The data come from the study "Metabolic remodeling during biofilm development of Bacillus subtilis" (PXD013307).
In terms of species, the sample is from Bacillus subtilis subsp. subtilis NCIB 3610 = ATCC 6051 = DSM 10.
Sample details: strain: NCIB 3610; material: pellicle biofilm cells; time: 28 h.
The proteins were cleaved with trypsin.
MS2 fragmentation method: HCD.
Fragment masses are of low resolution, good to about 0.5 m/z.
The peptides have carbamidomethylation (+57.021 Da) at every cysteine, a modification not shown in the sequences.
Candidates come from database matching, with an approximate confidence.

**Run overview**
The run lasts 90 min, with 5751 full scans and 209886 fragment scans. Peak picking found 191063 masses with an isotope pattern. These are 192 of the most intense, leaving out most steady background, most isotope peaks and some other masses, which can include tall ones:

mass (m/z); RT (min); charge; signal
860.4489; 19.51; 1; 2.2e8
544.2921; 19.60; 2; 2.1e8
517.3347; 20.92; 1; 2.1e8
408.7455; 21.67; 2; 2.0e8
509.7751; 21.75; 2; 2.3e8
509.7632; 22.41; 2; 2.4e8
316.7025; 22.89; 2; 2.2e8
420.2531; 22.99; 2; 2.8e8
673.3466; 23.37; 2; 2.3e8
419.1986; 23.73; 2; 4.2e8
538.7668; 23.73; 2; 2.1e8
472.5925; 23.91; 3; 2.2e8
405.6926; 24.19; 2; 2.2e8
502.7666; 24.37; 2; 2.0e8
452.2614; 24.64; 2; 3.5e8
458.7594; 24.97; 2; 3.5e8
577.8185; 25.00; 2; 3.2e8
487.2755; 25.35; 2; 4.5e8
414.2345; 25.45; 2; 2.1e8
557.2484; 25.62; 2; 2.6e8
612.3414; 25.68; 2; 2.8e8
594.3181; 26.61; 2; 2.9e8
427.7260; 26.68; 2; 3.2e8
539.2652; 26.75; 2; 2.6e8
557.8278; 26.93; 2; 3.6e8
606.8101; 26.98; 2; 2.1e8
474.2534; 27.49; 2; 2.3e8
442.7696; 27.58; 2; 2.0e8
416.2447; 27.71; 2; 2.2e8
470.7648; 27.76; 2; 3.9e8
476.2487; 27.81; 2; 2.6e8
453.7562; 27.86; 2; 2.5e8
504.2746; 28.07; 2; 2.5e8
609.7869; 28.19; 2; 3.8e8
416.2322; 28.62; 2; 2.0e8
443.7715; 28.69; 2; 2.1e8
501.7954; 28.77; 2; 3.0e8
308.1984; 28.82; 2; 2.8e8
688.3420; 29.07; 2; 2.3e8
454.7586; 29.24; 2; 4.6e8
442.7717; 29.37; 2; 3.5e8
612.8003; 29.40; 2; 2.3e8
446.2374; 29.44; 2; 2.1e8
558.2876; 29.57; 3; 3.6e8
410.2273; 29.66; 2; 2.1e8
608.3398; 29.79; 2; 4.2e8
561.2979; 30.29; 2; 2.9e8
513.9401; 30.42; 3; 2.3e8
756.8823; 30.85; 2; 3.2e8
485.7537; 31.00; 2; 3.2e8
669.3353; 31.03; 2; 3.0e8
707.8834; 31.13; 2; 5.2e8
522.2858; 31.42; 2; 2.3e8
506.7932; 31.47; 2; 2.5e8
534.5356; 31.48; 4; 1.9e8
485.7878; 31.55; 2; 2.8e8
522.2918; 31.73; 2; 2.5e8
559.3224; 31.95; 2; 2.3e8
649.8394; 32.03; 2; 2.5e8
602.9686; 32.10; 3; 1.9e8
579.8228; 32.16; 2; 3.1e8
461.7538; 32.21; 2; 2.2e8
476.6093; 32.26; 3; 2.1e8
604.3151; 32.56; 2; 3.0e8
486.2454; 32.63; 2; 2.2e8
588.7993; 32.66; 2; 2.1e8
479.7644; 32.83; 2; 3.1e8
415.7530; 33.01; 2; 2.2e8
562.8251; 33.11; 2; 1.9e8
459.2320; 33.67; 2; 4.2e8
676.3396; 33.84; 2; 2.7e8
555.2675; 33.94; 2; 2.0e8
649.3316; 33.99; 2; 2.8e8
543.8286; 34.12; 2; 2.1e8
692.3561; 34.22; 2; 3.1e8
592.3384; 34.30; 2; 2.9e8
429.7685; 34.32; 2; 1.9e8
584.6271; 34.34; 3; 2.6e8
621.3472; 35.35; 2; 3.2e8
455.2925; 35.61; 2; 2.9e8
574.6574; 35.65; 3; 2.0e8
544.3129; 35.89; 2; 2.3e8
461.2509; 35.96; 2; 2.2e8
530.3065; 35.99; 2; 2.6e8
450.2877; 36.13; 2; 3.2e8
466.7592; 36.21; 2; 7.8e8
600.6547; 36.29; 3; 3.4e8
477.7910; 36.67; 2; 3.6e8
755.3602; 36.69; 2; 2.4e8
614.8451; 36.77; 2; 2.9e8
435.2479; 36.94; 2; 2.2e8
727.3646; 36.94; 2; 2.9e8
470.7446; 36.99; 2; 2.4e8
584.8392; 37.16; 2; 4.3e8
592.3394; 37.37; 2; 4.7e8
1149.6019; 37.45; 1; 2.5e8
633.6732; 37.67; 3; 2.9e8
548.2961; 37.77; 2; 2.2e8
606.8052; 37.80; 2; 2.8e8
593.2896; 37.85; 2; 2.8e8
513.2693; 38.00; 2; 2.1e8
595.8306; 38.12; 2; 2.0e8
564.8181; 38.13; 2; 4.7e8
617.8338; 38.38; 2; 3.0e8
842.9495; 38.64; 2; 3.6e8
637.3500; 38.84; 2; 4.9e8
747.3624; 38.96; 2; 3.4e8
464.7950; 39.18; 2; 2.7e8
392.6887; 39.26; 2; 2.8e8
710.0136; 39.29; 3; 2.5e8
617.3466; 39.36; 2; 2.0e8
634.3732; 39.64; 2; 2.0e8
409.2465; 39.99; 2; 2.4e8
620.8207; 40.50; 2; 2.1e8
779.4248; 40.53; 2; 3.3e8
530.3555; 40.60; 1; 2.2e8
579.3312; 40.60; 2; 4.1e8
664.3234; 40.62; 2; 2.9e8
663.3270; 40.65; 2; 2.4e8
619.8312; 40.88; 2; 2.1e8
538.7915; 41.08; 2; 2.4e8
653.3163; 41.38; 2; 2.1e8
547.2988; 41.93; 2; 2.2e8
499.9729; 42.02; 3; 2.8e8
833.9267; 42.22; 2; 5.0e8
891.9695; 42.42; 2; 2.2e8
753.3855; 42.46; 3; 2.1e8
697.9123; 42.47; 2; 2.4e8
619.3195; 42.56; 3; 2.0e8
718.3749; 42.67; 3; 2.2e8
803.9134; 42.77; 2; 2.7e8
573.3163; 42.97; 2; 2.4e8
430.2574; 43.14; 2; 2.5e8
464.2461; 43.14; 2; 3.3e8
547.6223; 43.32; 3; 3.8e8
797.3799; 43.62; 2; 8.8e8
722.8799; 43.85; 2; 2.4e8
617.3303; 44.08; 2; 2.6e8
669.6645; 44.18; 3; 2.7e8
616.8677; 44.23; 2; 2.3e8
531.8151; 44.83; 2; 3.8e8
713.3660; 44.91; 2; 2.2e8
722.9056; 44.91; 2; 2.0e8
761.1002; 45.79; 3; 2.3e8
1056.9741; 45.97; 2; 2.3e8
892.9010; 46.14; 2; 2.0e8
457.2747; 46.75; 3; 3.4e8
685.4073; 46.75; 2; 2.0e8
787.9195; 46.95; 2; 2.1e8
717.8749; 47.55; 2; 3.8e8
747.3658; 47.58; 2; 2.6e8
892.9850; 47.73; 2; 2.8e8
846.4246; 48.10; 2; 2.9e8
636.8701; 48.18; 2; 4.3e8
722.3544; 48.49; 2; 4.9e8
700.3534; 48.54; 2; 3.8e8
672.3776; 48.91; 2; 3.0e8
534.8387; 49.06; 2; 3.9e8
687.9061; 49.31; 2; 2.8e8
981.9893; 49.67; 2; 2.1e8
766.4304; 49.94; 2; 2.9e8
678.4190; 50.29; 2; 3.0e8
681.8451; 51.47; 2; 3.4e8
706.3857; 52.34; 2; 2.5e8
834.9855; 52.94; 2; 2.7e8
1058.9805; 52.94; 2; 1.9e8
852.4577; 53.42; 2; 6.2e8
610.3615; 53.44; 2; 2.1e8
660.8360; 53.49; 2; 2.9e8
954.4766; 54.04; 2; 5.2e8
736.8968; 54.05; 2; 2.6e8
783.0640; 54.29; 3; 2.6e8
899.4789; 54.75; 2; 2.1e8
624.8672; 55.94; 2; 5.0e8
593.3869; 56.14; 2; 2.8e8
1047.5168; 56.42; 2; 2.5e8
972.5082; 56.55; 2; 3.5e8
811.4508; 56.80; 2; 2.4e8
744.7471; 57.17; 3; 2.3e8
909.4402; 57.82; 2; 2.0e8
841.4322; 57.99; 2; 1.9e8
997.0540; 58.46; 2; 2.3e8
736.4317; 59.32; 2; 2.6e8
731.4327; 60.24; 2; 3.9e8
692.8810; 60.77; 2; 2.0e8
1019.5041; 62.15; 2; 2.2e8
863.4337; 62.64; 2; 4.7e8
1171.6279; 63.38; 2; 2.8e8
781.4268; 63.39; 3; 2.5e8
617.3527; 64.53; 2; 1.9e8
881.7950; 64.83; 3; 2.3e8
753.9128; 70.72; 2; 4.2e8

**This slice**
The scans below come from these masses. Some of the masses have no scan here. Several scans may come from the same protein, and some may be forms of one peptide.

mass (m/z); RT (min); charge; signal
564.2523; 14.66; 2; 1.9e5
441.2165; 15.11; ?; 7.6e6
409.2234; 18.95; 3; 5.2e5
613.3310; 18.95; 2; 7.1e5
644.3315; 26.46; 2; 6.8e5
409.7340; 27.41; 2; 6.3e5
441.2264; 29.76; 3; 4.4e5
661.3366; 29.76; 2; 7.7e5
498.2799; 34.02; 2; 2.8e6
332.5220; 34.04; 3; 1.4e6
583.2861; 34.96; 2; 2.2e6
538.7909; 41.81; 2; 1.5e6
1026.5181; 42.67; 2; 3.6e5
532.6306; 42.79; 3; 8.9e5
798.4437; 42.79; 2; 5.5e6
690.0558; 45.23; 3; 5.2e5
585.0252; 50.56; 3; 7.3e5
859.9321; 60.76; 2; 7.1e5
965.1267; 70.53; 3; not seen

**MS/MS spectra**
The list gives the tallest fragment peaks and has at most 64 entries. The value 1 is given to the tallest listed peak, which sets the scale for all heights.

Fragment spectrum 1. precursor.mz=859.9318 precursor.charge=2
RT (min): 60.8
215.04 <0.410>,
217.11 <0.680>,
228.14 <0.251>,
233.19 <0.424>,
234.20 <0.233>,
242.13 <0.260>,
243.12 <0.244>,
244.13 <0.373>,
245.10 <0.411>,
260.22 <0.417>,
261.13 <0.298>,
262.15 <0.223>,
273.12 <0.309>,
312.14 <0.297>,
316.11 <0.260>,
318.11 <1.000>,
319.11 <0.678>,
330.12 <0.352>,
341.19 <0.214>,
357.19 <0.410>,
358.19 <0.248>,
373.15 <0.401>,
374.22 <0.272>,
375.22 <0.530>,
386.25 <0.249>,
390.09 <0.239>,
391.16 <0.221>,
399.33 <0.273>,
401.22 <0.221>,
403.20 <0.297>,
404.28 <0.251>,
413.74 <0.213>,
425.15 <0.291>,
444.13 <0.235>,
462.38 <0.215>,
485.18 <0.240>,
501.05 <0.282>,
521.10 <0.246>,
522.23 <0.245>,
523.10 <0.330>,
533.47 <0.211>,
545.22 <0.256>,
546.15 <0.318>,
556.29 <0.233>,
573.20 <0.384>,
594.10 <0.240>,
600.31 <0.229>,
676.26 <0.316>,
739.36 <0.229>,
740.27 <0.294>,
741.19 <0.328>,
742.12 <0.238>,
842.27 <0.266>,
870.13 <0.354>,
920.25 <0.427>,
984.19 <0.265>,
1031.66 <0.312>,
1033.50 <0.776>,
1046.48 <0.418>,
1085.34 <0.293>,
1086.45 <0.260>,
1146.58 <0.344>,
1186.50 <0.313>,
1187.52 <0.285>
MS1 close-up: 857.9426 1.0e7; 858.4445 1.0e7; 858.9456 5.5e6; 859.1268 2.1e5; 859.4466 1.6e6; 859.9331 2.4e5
Call: SELNEIIDEMGIDIK
Confidence: 99%
From: Uncharacterized ATP-dependent helicase YprA (yprA, P50830)
Annotated peaks: 217.11 (b2) | 242.13 (y2-H2O) | 260.22 (y2) | 312.14 (b3-H2O) | 330.12 (b3) | 375.22 (y3) | 403.20 (y7^2) | 444.13 (b4) | 545.22 (y5 or a5) | 556.29 (b5-NH3) | 573.20 (b5) | 676.26 (y6) | 920.25 (y8) | 1033.50 (y9) | 1146.58 (y10)

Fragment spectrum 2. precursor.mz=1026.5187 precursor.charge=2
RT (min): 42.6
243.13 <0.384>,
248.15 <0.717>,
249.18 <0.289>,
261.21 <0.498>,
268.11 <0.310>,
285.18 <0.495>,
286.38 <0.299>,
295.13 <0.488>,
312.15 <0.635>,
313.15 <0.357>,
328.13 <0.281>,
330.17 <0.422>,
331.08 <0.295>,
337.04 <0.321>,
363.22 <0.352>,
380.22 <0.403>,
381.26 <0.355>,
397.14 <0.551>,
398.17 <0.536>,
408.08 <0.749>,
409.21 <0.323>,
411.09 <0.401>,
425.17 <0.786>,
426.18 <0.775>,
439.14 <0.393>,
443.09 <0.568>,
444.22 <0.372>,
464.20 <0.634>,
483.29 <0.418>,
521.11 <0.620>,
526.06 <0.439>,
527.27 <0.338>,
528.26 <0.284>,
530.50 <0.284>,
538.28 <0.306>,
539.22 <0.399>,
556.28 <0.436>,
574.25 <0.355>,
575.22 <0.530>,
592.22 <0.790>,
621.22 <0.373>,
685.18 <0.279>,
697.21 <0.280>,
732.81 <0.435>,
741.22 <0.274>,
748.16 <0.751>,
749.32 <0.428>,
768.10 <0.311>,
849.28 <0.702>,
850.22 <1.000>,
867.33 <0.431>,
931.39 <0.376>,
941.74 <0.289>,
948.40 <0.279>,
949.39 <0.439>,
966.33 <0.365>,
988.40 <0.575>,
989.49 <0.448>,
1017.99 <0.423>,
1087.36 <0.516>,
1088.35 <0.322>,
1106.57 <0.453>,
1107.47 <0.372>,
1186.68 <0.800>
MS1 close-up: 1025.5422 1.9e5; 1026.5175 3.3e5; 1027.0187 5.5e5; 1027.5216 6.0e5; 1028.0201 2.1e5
Call: GNASLLFENGTVTGVQTDTK
Confidence: 99%
From: Uncharacterized oxidoreductase YurR (yurR, O32159)
Annotated peaks: 243.13 (b3) | 248.15 (y2) | 330.17 (b4) | 363.22 (y3) | 425.17 (b5-H2O) | 443.09 (b5) | 464.20 (y4) | 539.22 (b6-NH3) | 556.28 (b6) | 592.22 (y5) | 685.18 (b7-H2O) | 748.16 (y7) | 749.32 (y7 13C) | 849.28 (y8) | 948.40 (y9) | 1106.57 (y11) | 1107.47 (y11 13C)

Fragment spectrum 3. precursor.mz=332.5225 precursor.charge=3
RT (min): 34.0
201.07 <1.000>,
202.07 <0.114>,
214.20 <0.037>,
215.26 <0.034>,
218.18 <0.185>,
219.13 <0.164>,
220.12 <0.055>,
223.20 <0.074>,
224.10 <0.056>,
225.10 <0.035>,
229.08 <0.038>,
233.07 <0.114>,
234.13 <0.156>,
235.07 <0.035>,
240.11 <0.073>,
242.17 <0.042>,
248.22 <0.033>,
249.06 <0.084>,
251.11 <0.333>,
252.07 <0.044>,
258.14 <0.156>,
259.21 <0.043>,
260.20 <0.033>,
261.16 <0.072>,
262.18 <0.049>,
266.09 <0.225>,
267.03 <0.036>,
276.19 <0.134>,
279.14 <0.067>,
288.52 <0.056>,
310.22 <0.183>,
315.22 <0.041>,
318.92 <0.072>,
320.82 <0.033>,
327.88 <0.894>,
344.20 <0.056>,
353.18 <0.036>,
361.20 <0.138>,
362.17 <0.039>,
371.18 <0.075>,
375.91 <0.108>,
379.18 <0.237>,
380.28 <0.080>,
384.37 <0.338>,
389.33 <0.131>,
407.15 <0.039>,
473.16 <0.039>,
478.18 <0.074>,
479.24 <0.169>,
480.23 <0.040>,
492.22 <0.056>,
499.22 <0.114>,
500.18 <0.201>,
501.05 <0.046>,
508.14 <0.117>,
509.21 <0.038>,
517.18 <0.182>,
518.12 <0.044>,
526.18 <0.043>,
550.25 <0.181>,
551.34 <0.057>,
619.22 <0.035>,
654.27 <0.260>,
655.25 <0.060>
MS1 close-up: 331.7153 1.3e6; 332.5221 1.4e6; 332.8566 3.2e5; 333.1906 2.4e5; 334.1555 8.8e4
Call: DLIHQLEK
Confidence: 99%
From: Uncharacterized oxidoreductase YurR (yurR, O32159)
Annotated peaks: 201.07 (a2) | 229.08 (b2) | 258.14 (y2-H2O) | 276.19 (y2) | 327.88 (y5^2) | 361.20 (b6^2) | 384.37 (y6^2) | 389.33 (y3) | 479.24 (b4) | 480.23 (b4 13C) | 517.18 (y4) | 518.12 (y4 13C) | 654.27 (y5) | 655.25 (y5 13C)

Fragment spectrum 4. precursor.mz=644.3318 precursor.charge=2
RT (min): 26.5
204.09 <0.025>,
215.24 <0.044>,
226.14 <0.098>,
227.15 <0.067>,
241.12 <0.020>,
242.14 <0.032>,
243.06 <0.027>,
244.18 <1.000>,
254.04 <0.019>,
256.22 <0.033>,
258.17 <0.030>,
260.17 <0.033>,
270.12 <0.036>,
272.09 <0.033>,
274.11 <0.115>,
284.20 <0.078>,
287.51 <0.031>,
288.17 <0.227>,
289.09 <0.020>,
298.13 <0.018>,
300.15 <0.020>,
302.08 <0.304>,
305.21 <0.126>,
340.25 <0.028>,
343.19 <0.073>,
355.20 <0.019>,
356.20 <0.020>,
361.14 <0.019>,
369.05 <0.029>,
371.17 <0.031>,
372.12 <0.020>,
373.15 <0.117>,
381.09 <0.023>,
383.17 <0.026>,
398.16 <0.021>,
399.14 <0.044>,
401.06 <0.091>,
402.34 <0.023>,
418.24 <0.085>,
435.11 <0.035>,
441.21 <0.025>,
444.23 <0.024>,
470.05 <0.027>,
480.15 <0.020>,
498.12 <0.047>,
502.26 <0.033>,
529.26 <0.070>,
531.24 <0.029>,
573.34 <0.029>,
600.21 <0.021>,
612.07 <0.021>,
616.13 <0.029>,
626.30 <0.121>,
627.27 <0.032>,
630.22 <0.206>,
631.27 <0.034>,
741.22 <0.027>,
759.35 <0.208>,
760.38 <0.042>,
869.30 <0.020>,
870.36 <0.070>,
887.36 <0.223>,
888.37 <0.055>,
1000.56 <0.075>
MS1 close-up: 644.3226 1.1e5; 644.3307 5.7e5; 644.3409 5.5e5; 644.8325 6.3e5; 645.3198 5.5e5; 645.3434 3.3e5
Call: TGEIQEGAEVVR
Confidence: 99%
From: Putative transcription factor YdeB (ydeB, P96659)
Annotated peaks: 260.17 (a3) | 270.12 (b3-H2O) | 274.11 (y2) | 288.17 (b3) | 355.20 (y3-H2O) | 373.15 (y3) | 383.17 (b4-H2O) | 401.06 (b4) | 502.26 (y4) | 529.26 (b5) | 573.34 (y5) | 630.22 (y6) | 631.27 (y6 13C) | 759.35 (y7) | 760.38 (y7 13C) | 869.30 (y8-H2O) | 870.36 (y8-NH3) | 887.36 (y8) | 888.37 (y8 13C) | 1000.56 (y9)

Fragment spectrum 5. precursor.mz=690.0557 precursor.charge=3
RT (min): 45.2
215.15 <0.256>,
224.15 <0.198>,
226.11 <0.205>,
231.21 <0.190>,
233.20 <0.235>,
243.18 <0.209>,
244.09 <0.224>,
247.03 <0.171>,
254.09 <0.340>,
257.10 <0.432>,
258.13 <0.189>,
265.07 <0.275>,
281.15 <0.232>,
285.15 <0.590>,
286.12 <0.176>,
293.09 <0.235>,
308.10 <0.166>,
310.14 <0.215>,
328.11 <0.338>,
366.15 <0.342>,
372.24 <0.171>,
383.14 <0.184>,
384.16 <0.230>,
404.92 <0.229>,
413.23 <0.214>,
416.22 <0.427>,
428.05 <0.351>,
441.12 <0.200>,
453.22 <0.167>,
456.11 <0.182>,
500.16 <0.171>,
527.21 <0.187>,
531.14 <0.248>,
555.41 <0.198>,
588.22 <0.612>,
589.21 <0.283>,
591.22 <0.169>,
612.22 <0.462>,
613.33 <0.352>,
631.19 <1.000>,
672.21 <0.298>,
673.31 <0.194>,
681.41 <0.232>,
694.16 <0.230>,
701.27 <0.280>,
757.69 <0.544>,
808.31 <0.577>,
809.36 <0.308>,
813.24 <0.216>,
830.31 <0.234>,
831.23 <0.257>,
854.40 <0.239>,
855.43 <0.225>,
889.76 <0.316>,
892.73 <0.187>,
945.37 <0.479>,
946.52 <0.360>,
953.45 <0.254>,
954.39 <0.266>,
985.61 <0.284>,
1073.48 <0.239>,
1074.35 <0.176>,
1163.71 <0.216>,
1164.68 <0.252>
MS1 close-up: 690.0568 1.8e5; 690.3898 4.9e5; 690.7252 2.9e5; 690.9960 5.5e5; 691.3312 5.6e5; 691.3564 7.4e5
Call: HFVFYNPPIVNKPLNIR
Confidence: 99%
From: Uncharacterized ATP-dependent helicase YprA (yprA, P50830)
Annotated peaks: 257.10 (a2) | 285.15 (b2) | 366.15 (b3-H2O) | 384.16 (b3) | 404.92 (b6^2) | 428.05 (y7^2) | 453.22 (b7^2) | 531.14 (b4) | 612.22 (y5) | 631.19 (y11^2) | 694.16 (b5) | 808.31 (b6) | 809.36 (b6 13C) | 854.40 (y7) | 892.73 (y15^2) | 953.45 (y8) | 1163.71 (y10)

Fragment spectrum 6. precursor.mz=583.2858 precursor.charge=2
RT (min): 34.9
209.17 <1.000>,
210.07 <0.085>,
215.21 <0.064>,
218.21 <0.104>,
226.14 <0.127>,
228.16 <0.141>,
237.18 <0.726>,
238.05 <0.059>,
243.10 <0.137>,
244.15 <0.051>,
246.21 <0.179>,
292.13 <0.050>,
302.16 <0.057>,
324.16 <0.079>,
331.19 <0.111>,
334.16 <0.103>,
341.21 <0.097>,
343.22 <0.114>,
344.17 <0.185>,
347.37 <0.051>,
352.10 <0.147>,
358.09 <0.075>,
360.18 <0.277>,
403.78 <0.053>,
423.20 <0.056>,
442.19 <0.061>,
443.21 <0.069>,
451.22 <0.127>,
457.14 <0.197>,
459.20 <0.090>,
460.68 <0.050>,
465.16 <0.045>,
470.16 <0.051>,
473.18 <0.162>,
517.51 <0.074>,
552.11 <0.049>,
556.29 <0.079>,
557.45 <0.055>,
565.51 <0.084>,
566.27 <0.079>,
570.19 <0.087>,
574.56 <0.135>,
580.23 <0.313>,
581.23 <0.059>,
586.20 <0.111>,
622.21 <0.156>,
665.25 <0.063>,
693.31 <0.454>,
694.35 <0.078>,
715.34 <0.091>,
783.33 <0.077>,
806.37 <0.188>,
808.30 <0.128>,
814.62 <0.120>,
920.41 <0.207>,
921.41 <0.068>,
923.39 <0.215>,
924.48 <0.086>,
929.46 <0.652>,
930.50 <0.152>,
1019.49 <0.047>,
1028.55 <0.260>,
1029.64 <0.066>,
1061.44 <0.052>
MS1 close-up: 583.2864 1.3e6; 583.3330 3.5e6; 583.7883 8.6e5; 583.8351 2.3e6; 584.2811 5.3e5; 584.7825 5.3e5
Call: NQDWYQLAK
Confidence: 90%
From: Uncharacterized oxidoreductase YurR (yurR, O32159)
Annotated peaks: 215.21 (a2) | 218.21 (y2) | 226.14 (b2-NH3) | 243.10 (b2) | 331.19 (y3) | 341.21 (b3-NH3) | 358.09 (b3) | 442.19 (y4-NH3) | 459.20 (y4) | 622.21 (y5) | 808.30 (y6) | 923.39 (y7) | 924.48 (y7 13C) | 1019.49 (b8)

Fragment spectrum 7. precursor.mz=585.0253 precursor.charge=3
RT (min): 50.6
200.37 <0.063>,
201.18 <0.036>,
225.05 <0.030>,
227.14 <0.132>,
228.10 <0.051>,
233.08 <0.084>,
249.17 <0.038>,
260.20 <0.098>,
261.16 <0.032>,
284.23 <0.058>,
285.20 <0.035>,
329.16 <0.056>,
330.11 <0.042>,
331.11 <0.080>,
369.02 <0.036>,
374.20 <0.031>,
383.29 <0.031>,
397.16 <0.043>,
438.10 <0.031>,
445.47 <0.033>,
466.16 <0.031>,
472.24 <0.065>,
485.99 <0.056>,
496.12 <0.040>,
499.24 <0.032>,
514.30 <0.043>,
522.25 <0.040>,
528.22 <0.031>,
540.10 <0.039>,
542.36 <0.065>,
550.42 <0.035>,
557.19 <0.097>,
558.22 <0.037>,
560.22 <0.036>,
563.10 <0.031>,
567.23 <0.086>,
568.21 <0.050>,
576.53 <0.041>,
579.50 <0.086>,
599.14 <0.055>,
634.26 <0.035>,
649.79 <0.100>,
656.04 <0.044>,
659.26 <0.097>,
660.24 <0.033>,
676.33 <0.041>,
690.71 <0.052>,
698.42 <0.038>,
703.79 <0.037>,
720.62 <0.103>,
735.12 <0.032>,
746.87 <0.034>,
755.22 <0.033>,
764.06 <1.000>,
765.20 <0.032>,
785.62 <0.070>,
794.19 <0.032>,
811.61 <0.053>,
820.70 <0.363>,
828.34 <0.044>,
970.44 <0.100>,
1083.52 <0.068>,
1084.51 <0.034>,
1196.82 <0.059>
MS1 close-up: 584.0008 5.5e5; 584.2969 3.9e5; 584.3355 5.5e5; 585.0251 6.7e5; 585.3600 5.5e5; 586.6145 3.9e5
Call: ILSSNIRPVTDILALK
Confidence: 90%
From: Putative transcription factor YdeB (ydeB, P96659)
Annotated peaks: 227.14 (b2) | 260.20 (y2) | 331.11 (y3) | 383.29 (b4-H2O) | 557.19 (y5) | 558.22 (y5 13C) | 720.62 (y13^2) | 764.06 (y14^2) | 820.70 (y15^2) | 1196.82 (b11)

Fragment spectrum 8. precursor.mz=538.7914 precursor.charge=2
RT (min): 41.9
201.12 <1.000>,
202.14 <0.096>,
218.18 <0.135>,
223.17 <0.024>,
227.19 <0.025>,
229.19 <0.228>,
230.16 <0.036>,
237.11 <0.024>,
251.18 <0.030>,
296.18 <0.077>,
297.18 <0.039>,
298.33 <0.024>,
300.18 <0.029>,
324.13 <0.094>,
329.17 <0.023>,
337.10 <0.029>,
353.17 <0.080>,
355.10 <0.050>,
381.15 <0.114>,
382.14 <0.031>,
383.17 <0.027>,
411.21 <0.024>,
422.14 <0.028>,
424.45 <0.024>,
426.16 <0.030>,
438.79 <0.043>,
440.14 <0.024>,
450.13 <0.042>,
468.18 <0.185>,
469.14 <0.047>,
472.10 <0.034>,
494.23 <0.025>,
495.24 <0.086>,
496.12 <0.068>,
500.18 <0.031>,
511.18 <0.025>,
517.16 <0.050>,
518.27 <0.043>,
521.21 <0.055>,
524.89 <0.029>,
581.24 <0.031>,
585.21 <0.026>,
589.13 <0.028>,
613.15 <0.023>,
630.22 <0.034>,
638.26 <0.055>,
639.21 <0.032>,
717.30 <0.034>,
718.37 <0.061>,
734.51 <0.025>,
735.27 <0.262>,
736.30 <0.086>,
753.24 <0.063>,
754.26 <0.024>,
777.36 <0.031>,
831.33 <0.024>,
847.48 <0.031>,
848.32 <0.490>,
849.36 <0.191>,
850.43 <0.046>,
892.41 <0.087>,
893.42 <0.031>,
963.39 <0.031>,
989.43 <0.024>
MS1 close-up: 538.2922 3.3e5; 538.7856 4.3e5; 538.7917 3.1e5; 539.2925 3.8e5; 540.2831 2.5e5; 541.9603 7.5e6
Call: ILQLLDQM[+15.9949]S
Confidence: 90%
From: Uncharacterized ATP-dependent helicase YprA (yprA, P50830)
Annotated peaks: 227.19 (b2) | 337.10 (b3-H2O) | 355.10 (b3) | 381.15 (y3) | 382.14 (y3 13C) | 468.18 (b4) | 469.14 (b4 13C) | 581.24 (b5) | 963.39 (y8)

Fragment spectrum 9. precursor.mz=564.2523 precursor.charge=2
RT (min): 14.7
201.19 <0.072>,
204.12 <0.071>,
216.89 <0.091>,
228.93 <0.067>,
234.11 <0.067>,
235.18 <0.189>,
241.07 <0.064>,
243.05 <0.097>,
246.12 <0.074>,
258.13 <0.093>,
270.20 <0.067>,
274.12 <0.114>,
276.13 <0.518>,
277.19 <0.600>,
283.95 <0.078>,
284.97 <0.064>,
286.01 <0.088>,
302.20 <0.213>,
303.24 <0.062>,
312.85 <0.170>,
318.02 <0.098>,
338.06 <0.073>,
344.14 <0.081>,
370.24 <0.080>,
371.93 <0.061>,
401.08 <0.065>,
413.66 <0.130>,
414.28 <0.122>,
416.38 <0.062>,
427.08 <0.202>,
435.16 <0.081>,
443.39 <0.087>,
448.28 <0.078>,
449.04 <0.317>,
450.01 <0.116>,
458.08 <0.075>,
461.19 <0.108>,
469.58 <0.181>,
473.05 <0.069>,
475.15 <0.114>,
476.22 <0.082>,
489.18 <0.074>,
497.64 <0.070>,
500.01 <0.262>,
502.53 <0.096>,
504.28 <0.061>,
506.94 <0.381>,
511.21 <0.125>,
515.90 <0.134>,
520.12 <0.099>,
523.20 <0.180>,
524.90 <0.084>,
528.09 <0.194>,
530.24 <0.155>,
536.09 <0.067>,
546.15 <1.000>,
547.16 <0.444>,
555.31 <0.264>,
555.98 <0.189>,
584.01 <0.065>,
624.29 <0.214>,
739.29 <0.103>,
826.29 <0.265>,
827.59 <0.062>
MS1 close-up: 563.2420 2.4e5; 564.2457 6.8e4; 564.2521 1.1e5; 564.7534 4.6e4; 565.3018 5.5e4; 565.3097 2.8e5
Call: DGESDTGYKR
Confidence: 99%
From: Uncharacterized oxidoreductase YurR (yurR, O32159)
Annotated peaks: 274.12 (a3) | 283.95 (b3-H2O) | 302.20 (b3) | 312.85 (y5^2) | 370.24 (y6^2) | 413.66 (y7^2) | 448.28 (y3-H2O) | 504.28 (b5) | 506.94 (y9^2) | 523.20 (y4) | 555.31 (p-H2O^2) | 624.29 (y5) | 739.29 (y6) | 826.29 (y7)

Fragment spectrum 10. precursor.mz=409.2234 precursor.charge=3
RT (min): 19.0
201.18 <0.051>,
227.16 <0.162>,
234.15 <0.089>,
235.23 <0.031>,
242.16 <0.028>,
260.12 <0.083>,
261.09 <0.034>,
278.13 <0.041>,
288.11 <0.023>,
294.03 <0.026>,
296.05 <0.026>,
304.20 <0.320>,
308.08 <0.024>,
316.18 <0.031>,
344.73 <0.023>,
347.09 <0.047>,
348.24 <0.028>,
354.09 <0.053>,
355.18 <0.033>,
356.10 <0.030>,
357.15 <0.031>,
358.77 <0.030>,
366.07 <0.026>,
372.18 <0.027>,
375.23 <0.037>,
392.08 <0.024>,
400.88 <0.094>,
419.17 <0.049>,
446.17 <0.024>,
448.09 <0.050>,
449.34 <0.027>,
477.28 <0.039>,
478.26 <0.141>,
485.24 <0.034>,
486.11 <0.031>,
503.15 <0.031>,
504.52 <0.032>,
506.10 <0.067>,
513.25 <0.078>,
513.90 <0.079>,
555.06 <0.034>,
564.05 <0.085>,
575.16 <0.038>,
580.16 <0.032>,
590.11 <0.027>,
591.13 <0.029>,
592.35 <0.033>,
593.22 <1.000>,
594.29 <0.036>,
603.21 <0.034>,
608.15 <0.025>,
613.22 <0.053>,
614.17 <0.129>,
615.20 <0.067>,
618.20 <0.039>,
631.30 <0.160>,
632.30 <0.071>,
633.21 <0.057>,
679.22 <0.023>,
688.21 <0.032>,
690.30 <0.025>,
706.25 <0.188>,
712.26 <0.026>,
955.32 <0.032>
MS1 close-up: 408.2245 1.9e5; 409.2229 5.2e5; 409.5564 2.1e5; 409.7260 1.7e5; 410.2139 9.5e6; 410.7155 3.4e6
Call: VTAGGQHEVLSK
Confidence: 90%
From: Uncharacterized oxidoreductase YurR (yurR, O32159)
Annotated peaks: 201.18 (b2) | 234.15 (y2) | 347.09 (y3) | 446.17 (y4) | 513.25 (y10^2) | 564.05 (y11^2) | 575.16 (y5) | 712.26 (y6)

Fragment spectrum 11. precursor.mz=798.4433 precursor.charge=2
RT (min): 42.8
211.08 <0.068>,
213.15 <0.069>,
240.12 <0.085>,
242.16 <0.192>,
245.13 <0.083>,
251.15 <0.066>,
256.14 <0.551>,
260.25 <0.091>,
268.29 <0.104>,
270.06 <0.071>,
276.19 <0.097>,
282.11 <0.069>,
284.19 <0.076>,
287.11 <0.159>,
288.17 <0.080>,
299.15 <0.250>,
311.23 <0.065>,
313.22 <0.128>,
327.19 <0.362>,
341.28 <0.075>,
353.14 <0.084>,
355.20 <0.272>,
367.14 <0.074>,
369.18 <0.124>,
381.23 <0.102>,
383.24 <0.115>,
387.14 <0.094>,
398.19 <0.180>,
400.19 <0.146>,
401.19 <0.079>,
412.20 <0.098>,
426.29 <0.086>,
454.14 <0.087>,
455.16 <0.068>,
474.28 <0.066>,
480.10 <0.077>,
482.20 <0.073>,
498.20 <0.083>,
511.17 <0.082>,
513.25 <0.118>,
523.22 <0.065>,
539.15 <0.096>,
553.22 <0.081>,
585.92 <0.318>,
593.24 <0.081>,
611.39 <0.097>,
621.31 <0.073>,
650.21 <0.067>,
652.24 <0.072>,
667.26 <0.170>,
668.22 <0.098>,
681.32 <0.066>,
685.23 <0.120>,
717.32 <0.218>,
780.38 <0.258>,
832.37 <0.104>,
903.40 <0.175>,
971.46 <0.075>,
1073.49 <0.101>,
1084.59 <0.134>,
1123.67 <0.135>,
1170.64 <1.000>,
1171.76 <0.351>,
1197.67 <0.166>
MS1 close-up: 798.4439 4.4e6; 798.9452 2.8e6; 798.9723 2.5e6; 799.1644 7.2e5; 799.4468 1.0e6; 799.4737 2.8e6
Call: ALAVAPGLADAAAVETR
Confidence: 99%
From: Uncharacterized oxidoreductase YurR (yurR, O32159)
Annotated peaks: 256.14 (b3) | 276.19 (y2) | 327.19 (a4) | 355.20 (b4) | 387.14 (y3-H2O) | 398.19 (a5) | 426.29 (b5) | 523.22 (b6) | 585.92 (y12^2) | 621.31 (y13^2) | 717.32 (y7) | 832.37 (y8) | 903.40 (y9) | 1073.49 (y11) | 1170.64 (y12) | 1171.76 (y12 13C)

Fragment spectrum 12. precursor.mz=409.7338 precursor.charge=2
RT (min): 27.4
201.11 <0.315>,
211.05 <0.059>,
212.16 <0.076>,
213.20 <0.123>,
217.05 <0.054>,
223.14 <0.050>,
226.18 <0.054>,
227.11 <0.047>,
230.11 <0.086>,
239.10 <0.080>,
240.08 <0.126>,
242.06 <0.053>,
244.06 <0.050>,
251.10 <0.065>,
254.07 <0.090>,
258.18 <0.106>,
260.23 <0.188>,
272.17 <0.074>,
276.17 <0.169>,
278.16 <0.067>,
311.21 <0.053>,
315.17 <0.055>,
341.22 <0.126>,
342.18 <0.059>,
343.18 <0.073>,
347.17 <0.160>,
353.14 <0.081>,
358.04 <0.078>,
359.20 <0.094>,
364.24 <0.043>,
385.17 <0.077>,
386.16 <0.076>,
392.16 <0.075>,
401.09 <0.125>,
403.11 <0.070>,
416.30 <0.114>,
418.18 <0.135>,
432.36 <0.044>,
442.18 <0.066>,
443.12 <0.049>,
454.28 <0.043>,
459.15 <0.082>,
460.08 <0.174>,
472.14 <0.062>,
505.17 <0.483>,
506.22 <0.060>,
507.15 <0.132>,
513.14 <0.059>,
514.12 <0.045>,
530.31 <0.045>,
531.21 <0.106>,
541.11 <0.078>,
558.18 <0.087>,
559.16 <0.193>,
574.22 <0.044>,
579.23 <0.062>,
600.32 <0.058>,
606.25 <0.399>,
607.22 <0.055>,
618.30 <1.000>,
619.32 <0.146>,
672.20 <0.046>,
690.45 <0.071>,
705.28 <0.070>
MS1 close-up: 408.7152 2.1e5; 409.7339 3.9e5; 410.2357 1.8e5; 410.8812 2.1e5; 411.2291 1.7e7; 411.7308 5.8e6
Call: SLLSAAEK
Confidence: 99%
From: Uncharacterized oxidoreductase YurR (yurR, O32159)
Annotated peaks: 201.11 (b2) | 258.18 (y2-H2O) | 276.17 (y2) | 347.17 (y3) | 418.18 (y4) | 454.28 (b5-H2O) | 472.14 (b5) | 505.17 (y5) | 506.22 (y5 13C) | 600.32 (y6-H2O) | 618.30 (y6) | 619.32 (y6 13C)

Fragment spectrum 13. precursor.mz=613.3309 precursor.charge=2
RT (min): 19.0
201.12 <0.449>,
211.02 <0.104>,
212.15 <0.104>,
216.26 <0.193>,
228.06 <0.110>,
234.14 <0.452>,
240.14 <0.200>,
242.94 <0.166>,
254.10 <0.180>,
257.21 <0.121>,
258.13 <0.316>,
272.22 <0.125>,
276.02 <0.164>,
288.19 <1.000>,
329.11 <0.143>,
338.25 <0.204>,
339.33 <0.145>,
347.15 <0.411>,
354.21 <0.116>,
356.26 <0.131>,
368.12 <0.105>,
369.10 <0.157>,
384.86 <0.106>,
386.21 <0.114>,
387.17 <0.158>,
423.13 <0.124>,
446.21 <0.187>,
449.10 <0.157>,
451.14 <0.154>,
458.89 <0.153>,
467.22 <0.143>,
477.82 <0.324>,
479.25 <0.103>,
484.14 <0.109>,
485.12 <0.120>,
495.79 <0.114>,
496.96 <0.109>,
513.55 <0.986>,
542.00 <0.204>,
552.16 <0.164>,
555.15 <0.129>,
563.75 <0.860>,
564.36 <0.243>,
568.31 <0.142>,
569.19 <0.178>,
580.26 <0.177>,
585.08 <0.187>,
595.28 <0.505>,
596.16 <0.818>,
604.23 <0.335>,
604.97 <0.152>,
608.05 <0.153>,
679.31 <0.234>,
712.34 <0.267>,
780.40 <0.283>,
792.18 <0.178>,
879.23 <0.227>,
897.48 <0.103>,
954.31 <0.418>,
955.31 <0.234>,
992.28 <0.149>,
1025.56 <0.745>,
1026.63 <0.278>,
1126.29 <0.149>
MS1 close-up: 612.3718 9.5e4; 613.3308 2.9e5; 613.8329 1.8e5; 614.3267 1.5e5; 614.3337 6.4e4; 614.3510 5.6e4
Same neutral mass as scan 10, at another charge and at about the same time. Shared peaks include that scan's b2, y2, y3, y4, y6, y10^2 and y11^2.
Call: VTAGGQHEVLSK
Confidence: 99%
From: Uncharacterized oxidoreductase YurR (yurR, O32159)
Annotated peaks: 201.12 (b2) | 234.14 (y2) | 254.10 (b3-H2O) | 272.22 (b3) | 329.11 (b4) | 347.15 (y3) | 368.12 (b5-H2O) | 386.21 (b5) | 446.21 (y4) | 477.82 (y9^2) | 513.55 (y10^2) | 563.75 (y11^2) | 604.23 (p-H2O^2) | 712.34 (y6) | 780.40 (b8) | 879.23 (b9) | 897.48 (y8) | 954.31 (y9) | 955.31 (y9 13C) | 992.28 (b10) | 1025.56 (y10) | 1026.63 (y10 13C)

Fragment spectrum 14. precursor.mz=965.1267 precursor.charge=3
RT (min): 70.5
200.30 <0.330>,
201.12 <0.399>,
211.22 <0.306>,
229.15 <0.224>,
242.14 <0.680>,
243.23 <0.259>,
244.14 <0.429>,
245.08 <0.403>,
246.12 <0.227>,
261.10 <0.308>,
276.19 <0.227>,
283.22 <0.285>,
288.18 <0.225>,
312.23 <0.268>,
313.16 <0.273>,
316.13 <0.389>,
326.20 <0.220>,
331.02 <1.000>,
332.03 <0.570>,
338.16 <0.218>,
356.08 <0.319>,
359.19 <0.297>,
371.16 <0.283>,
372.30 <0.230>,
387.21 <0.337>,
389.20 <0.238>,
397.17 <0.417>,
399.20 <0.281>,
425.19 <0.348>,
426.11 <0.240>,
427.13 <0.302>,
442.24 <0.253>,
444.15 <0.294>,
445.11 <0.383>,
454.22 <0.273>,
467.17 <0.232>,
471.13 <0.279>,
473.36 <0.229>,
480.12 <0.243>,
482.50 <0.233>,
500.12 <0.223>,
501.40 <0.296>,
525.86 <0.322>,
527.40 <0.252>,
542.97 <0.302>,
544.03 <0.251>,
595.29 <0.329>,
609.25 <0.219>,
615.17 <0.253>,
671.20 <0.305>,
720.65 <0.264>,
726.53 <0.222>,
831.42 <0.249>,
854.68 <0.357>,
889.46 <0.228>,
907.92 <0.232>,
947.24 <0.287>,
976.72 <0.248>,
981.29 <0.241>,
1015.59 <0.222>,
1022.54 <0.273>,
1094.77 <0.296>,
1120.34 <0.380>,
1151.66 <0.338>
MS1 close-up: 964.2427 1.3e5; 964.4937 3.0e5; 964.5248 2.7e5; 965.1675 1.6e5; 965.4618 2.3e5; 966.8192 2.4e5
Call: ADEEFGAMEVSDILEYLQEEAVLHR
Confidence: 90%
From: Uncharacterized ATP-dependent helicase YprA (yprA, P50830)
Annotated peaks: 312.23 (y2) | 316.13 (b3) | 425.19 (y3) | 427.13 (b4-H2O or y7^2) | 445.11 (b4) | 595.29 (y5) | 907.92 (y15^2) | 1151.66 (y20^2)

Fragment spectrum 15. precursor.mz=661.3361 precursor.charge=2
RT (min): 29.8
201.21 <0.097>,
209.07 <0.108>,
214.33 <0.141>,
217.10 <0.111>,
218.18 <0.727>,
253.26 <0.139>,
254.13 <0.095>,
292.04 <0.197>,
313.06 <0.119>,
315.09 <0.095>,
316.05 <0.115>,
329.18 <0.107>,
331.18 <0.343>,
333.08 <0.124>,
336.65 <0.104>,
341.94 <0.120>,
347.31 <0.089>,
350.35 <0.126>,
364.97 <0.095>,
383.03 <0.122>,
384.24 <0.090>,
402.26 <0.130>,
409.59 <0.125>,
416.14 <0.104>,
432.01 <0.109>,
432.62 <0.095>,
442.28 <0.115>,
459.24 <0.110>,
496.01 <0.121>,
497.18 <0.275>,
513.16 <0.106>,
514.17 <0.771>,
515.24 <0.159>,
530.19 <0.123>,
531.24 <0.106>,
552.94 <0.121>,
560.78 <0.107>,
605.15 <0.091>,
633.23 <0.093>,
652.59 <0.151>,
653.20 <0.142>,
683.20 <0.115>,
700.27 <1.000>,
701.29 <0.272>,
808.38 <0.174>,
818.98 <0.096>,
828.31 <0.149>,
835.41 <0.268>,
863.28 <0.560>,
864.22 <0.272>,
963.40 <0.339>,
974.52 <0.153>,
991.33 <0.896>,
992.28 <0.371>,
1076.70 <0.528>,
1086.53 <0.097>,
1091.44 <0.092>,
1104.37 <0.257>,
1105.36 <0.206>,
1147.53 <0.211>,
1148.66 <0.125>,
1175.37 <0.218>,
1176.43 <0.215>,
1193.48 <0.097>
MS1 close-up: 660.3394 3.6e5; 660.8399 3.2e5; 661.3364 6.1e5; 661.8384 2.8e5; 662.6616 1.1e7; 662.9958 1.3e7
Compared with scan 6, the neutral mass is about 156.10 Da heavier. The peaks in common include that scan's y2, y3, y4 and y6. Moved by the same mass: that scan's b3 to 514.17 (b4 here), b8 to 1175.37 (b9 here).
Call: RNQDWYQLAK
Confidence: 99%
From: Uncharacterized oxidoreductase YurR (yurR, O32159)
Annotated peaks: 218.18 (y2) | 313.06 (y3-H2O) | 331.18 (y3) | 459.24 (y4) | 497.18 (b4-NH3) | 514.17 (b4) | 515.24 (b4 13C) | 683.20 (b5-NH3) | 700.27 (b5) | 701.29 (b5 13C) | 808.38 (y6) | 863.28 (b6) | 864.22 (b6 13C) | 963.40 (a7) | 991.33 (b7) | 992.28 (b7 13C) | 1086.53 (b8-H2O) | 1104.37 (b8) | 1105.36 (b8 13C) | 1147.53 (y9-H2O or a9) | 1175.37 (b9)

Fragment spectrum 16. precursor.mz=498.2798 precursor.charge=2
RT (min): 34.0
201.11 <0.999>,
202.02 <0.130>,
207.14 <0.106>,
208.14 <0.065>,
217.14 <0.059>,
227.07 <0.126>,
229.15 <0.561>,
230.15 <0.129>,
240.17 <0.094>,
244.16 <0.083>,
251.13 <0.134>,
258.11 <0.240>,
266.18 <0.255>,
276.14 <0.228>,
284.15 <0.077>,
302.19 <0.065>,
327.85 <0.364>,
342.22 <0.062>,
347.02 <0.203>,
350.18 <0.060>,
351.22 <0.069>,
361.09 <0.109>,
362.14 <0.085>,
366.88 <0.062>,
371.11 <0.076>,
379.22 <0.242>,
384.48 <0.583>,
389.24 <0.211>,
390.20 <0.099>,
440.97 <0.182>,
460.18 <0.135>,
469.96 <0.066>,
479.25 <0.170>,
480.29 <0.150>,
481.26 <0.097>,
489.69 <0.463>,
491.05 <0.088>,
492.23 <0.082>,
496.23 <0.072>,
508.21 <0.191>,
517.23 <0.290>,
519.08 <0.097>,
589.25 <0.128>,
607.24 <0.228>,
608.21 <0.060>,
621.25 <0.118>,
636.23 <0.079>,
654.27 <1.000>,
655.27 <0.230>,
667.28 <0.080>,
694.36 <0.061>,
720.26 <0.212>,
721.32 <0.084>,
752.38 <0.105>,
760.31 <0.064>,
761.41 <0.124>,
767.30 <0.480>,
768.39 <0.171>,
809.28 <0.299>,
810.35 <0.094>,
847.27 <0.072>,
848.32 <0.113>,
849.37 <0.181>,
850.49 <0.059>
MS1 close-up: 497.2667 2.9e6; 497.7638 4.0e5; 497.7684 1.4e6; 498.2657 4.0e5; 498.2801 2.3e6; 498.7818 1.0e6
The same neutral mass as scan 3, at another charge and at about the same time. The peaks in common include scan 3's b2, b4, y2, y3, y4, y5, y5^2 and y6^2.
Call: DLIHQLEK
Confidence: 99%
From: Uncharacterized oxidoreductase YurR (yurR, O32159)
Annotated peaks: 201.11 (a2) | 229.15 (b2) | 258.11 (y2-H2O) | 276.14 (y2) | 327.85 (y5^2) | 342.22 (b3) | 371.11 (y3-H2O) | 384.48 (y6^2) | 389.24 (y3) | 440.97 (y7^2) | 479.25 (b4) | 489.69 (p-H2O^2) | 517.23 (y4) | 589.25 (b5-H2O) | 607.24 (b5) | 608.21 (b5 13C) | 636.23 (y5-H2O) | 654.27 (y5) | 655.27 (y5 13C) | 720.26 (b6) | 721.32 (b6 13C) | 767.30 (y6) | 768.39 (y6 13C) | 849.37 (b7) | 850.49 (b7 13C)

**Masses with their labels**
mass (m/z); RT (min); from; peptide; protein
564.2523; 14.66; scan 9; DGESDTGYKR; yurR
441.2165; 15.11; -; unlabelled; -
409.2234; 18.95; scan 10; VTAGGQHEVLSK; yurR
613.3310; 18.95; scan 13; VTAGGQHEVLSK; yurR
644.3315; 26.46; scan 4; TGEIQEGAEVVR; ydeB
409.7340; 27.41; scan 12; SLLSAAEK; yurR
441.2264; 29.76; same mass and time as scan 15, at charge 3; RNQDWYQLAK; yurR
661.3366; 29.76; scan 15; RNQDWYQLAK; yurR
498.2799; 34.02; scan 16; DLIHQLEK; yurR
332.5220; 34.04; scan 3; DLIHQLEK; yurR
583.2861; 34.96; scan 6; NQDWYQLAK; yurR
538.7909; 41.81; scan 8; ILQLLDQM[+15.9949]S; yprA
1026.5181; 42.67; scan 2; GNASLLFENGTVTGVQTDTK; yurR
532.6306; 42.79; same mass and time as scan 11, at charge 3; ALAVAPGLADAAAVETR; yurR
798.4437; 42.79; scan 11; ALAVAPGLADAAAVETR; yurR
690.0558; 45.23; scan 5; HFVFYNPPIVNKPLNIR; yprA
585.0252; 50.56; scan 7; ILSSNIRPVTDILALK; ydeB
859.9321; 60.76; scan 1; SELNEIIDEMGIDIK; yprA
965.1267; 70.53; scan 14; ADEEFGAMEVSDILEYLQEEAVLHR; yprA

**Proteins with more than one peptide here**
- Scans 1, 5, 8 and 14: 4 peptides of Uncharacterized ATP-dependent helicase YprA (yprA, P50830). These scans cover residues 117-131, 254-270, 447-471 and 741-749 of its 749 residues.
- Scans 2, 3, 6, 9, 10, 11, 12, 13, 15 and 16: 8 peptides of Uncharacterized oxidoreductase YurR (yurR, O32159). These scans cover residues 54-63, 71-88, 159-166, 174-193 and 277-305 of its 372 residues.
- Scans 4 and 7: 2 peptides of Putative transcription factor YdeB (ydeB, P96659). These scans cover residues 52-67 and 97-108 of its 153 residues.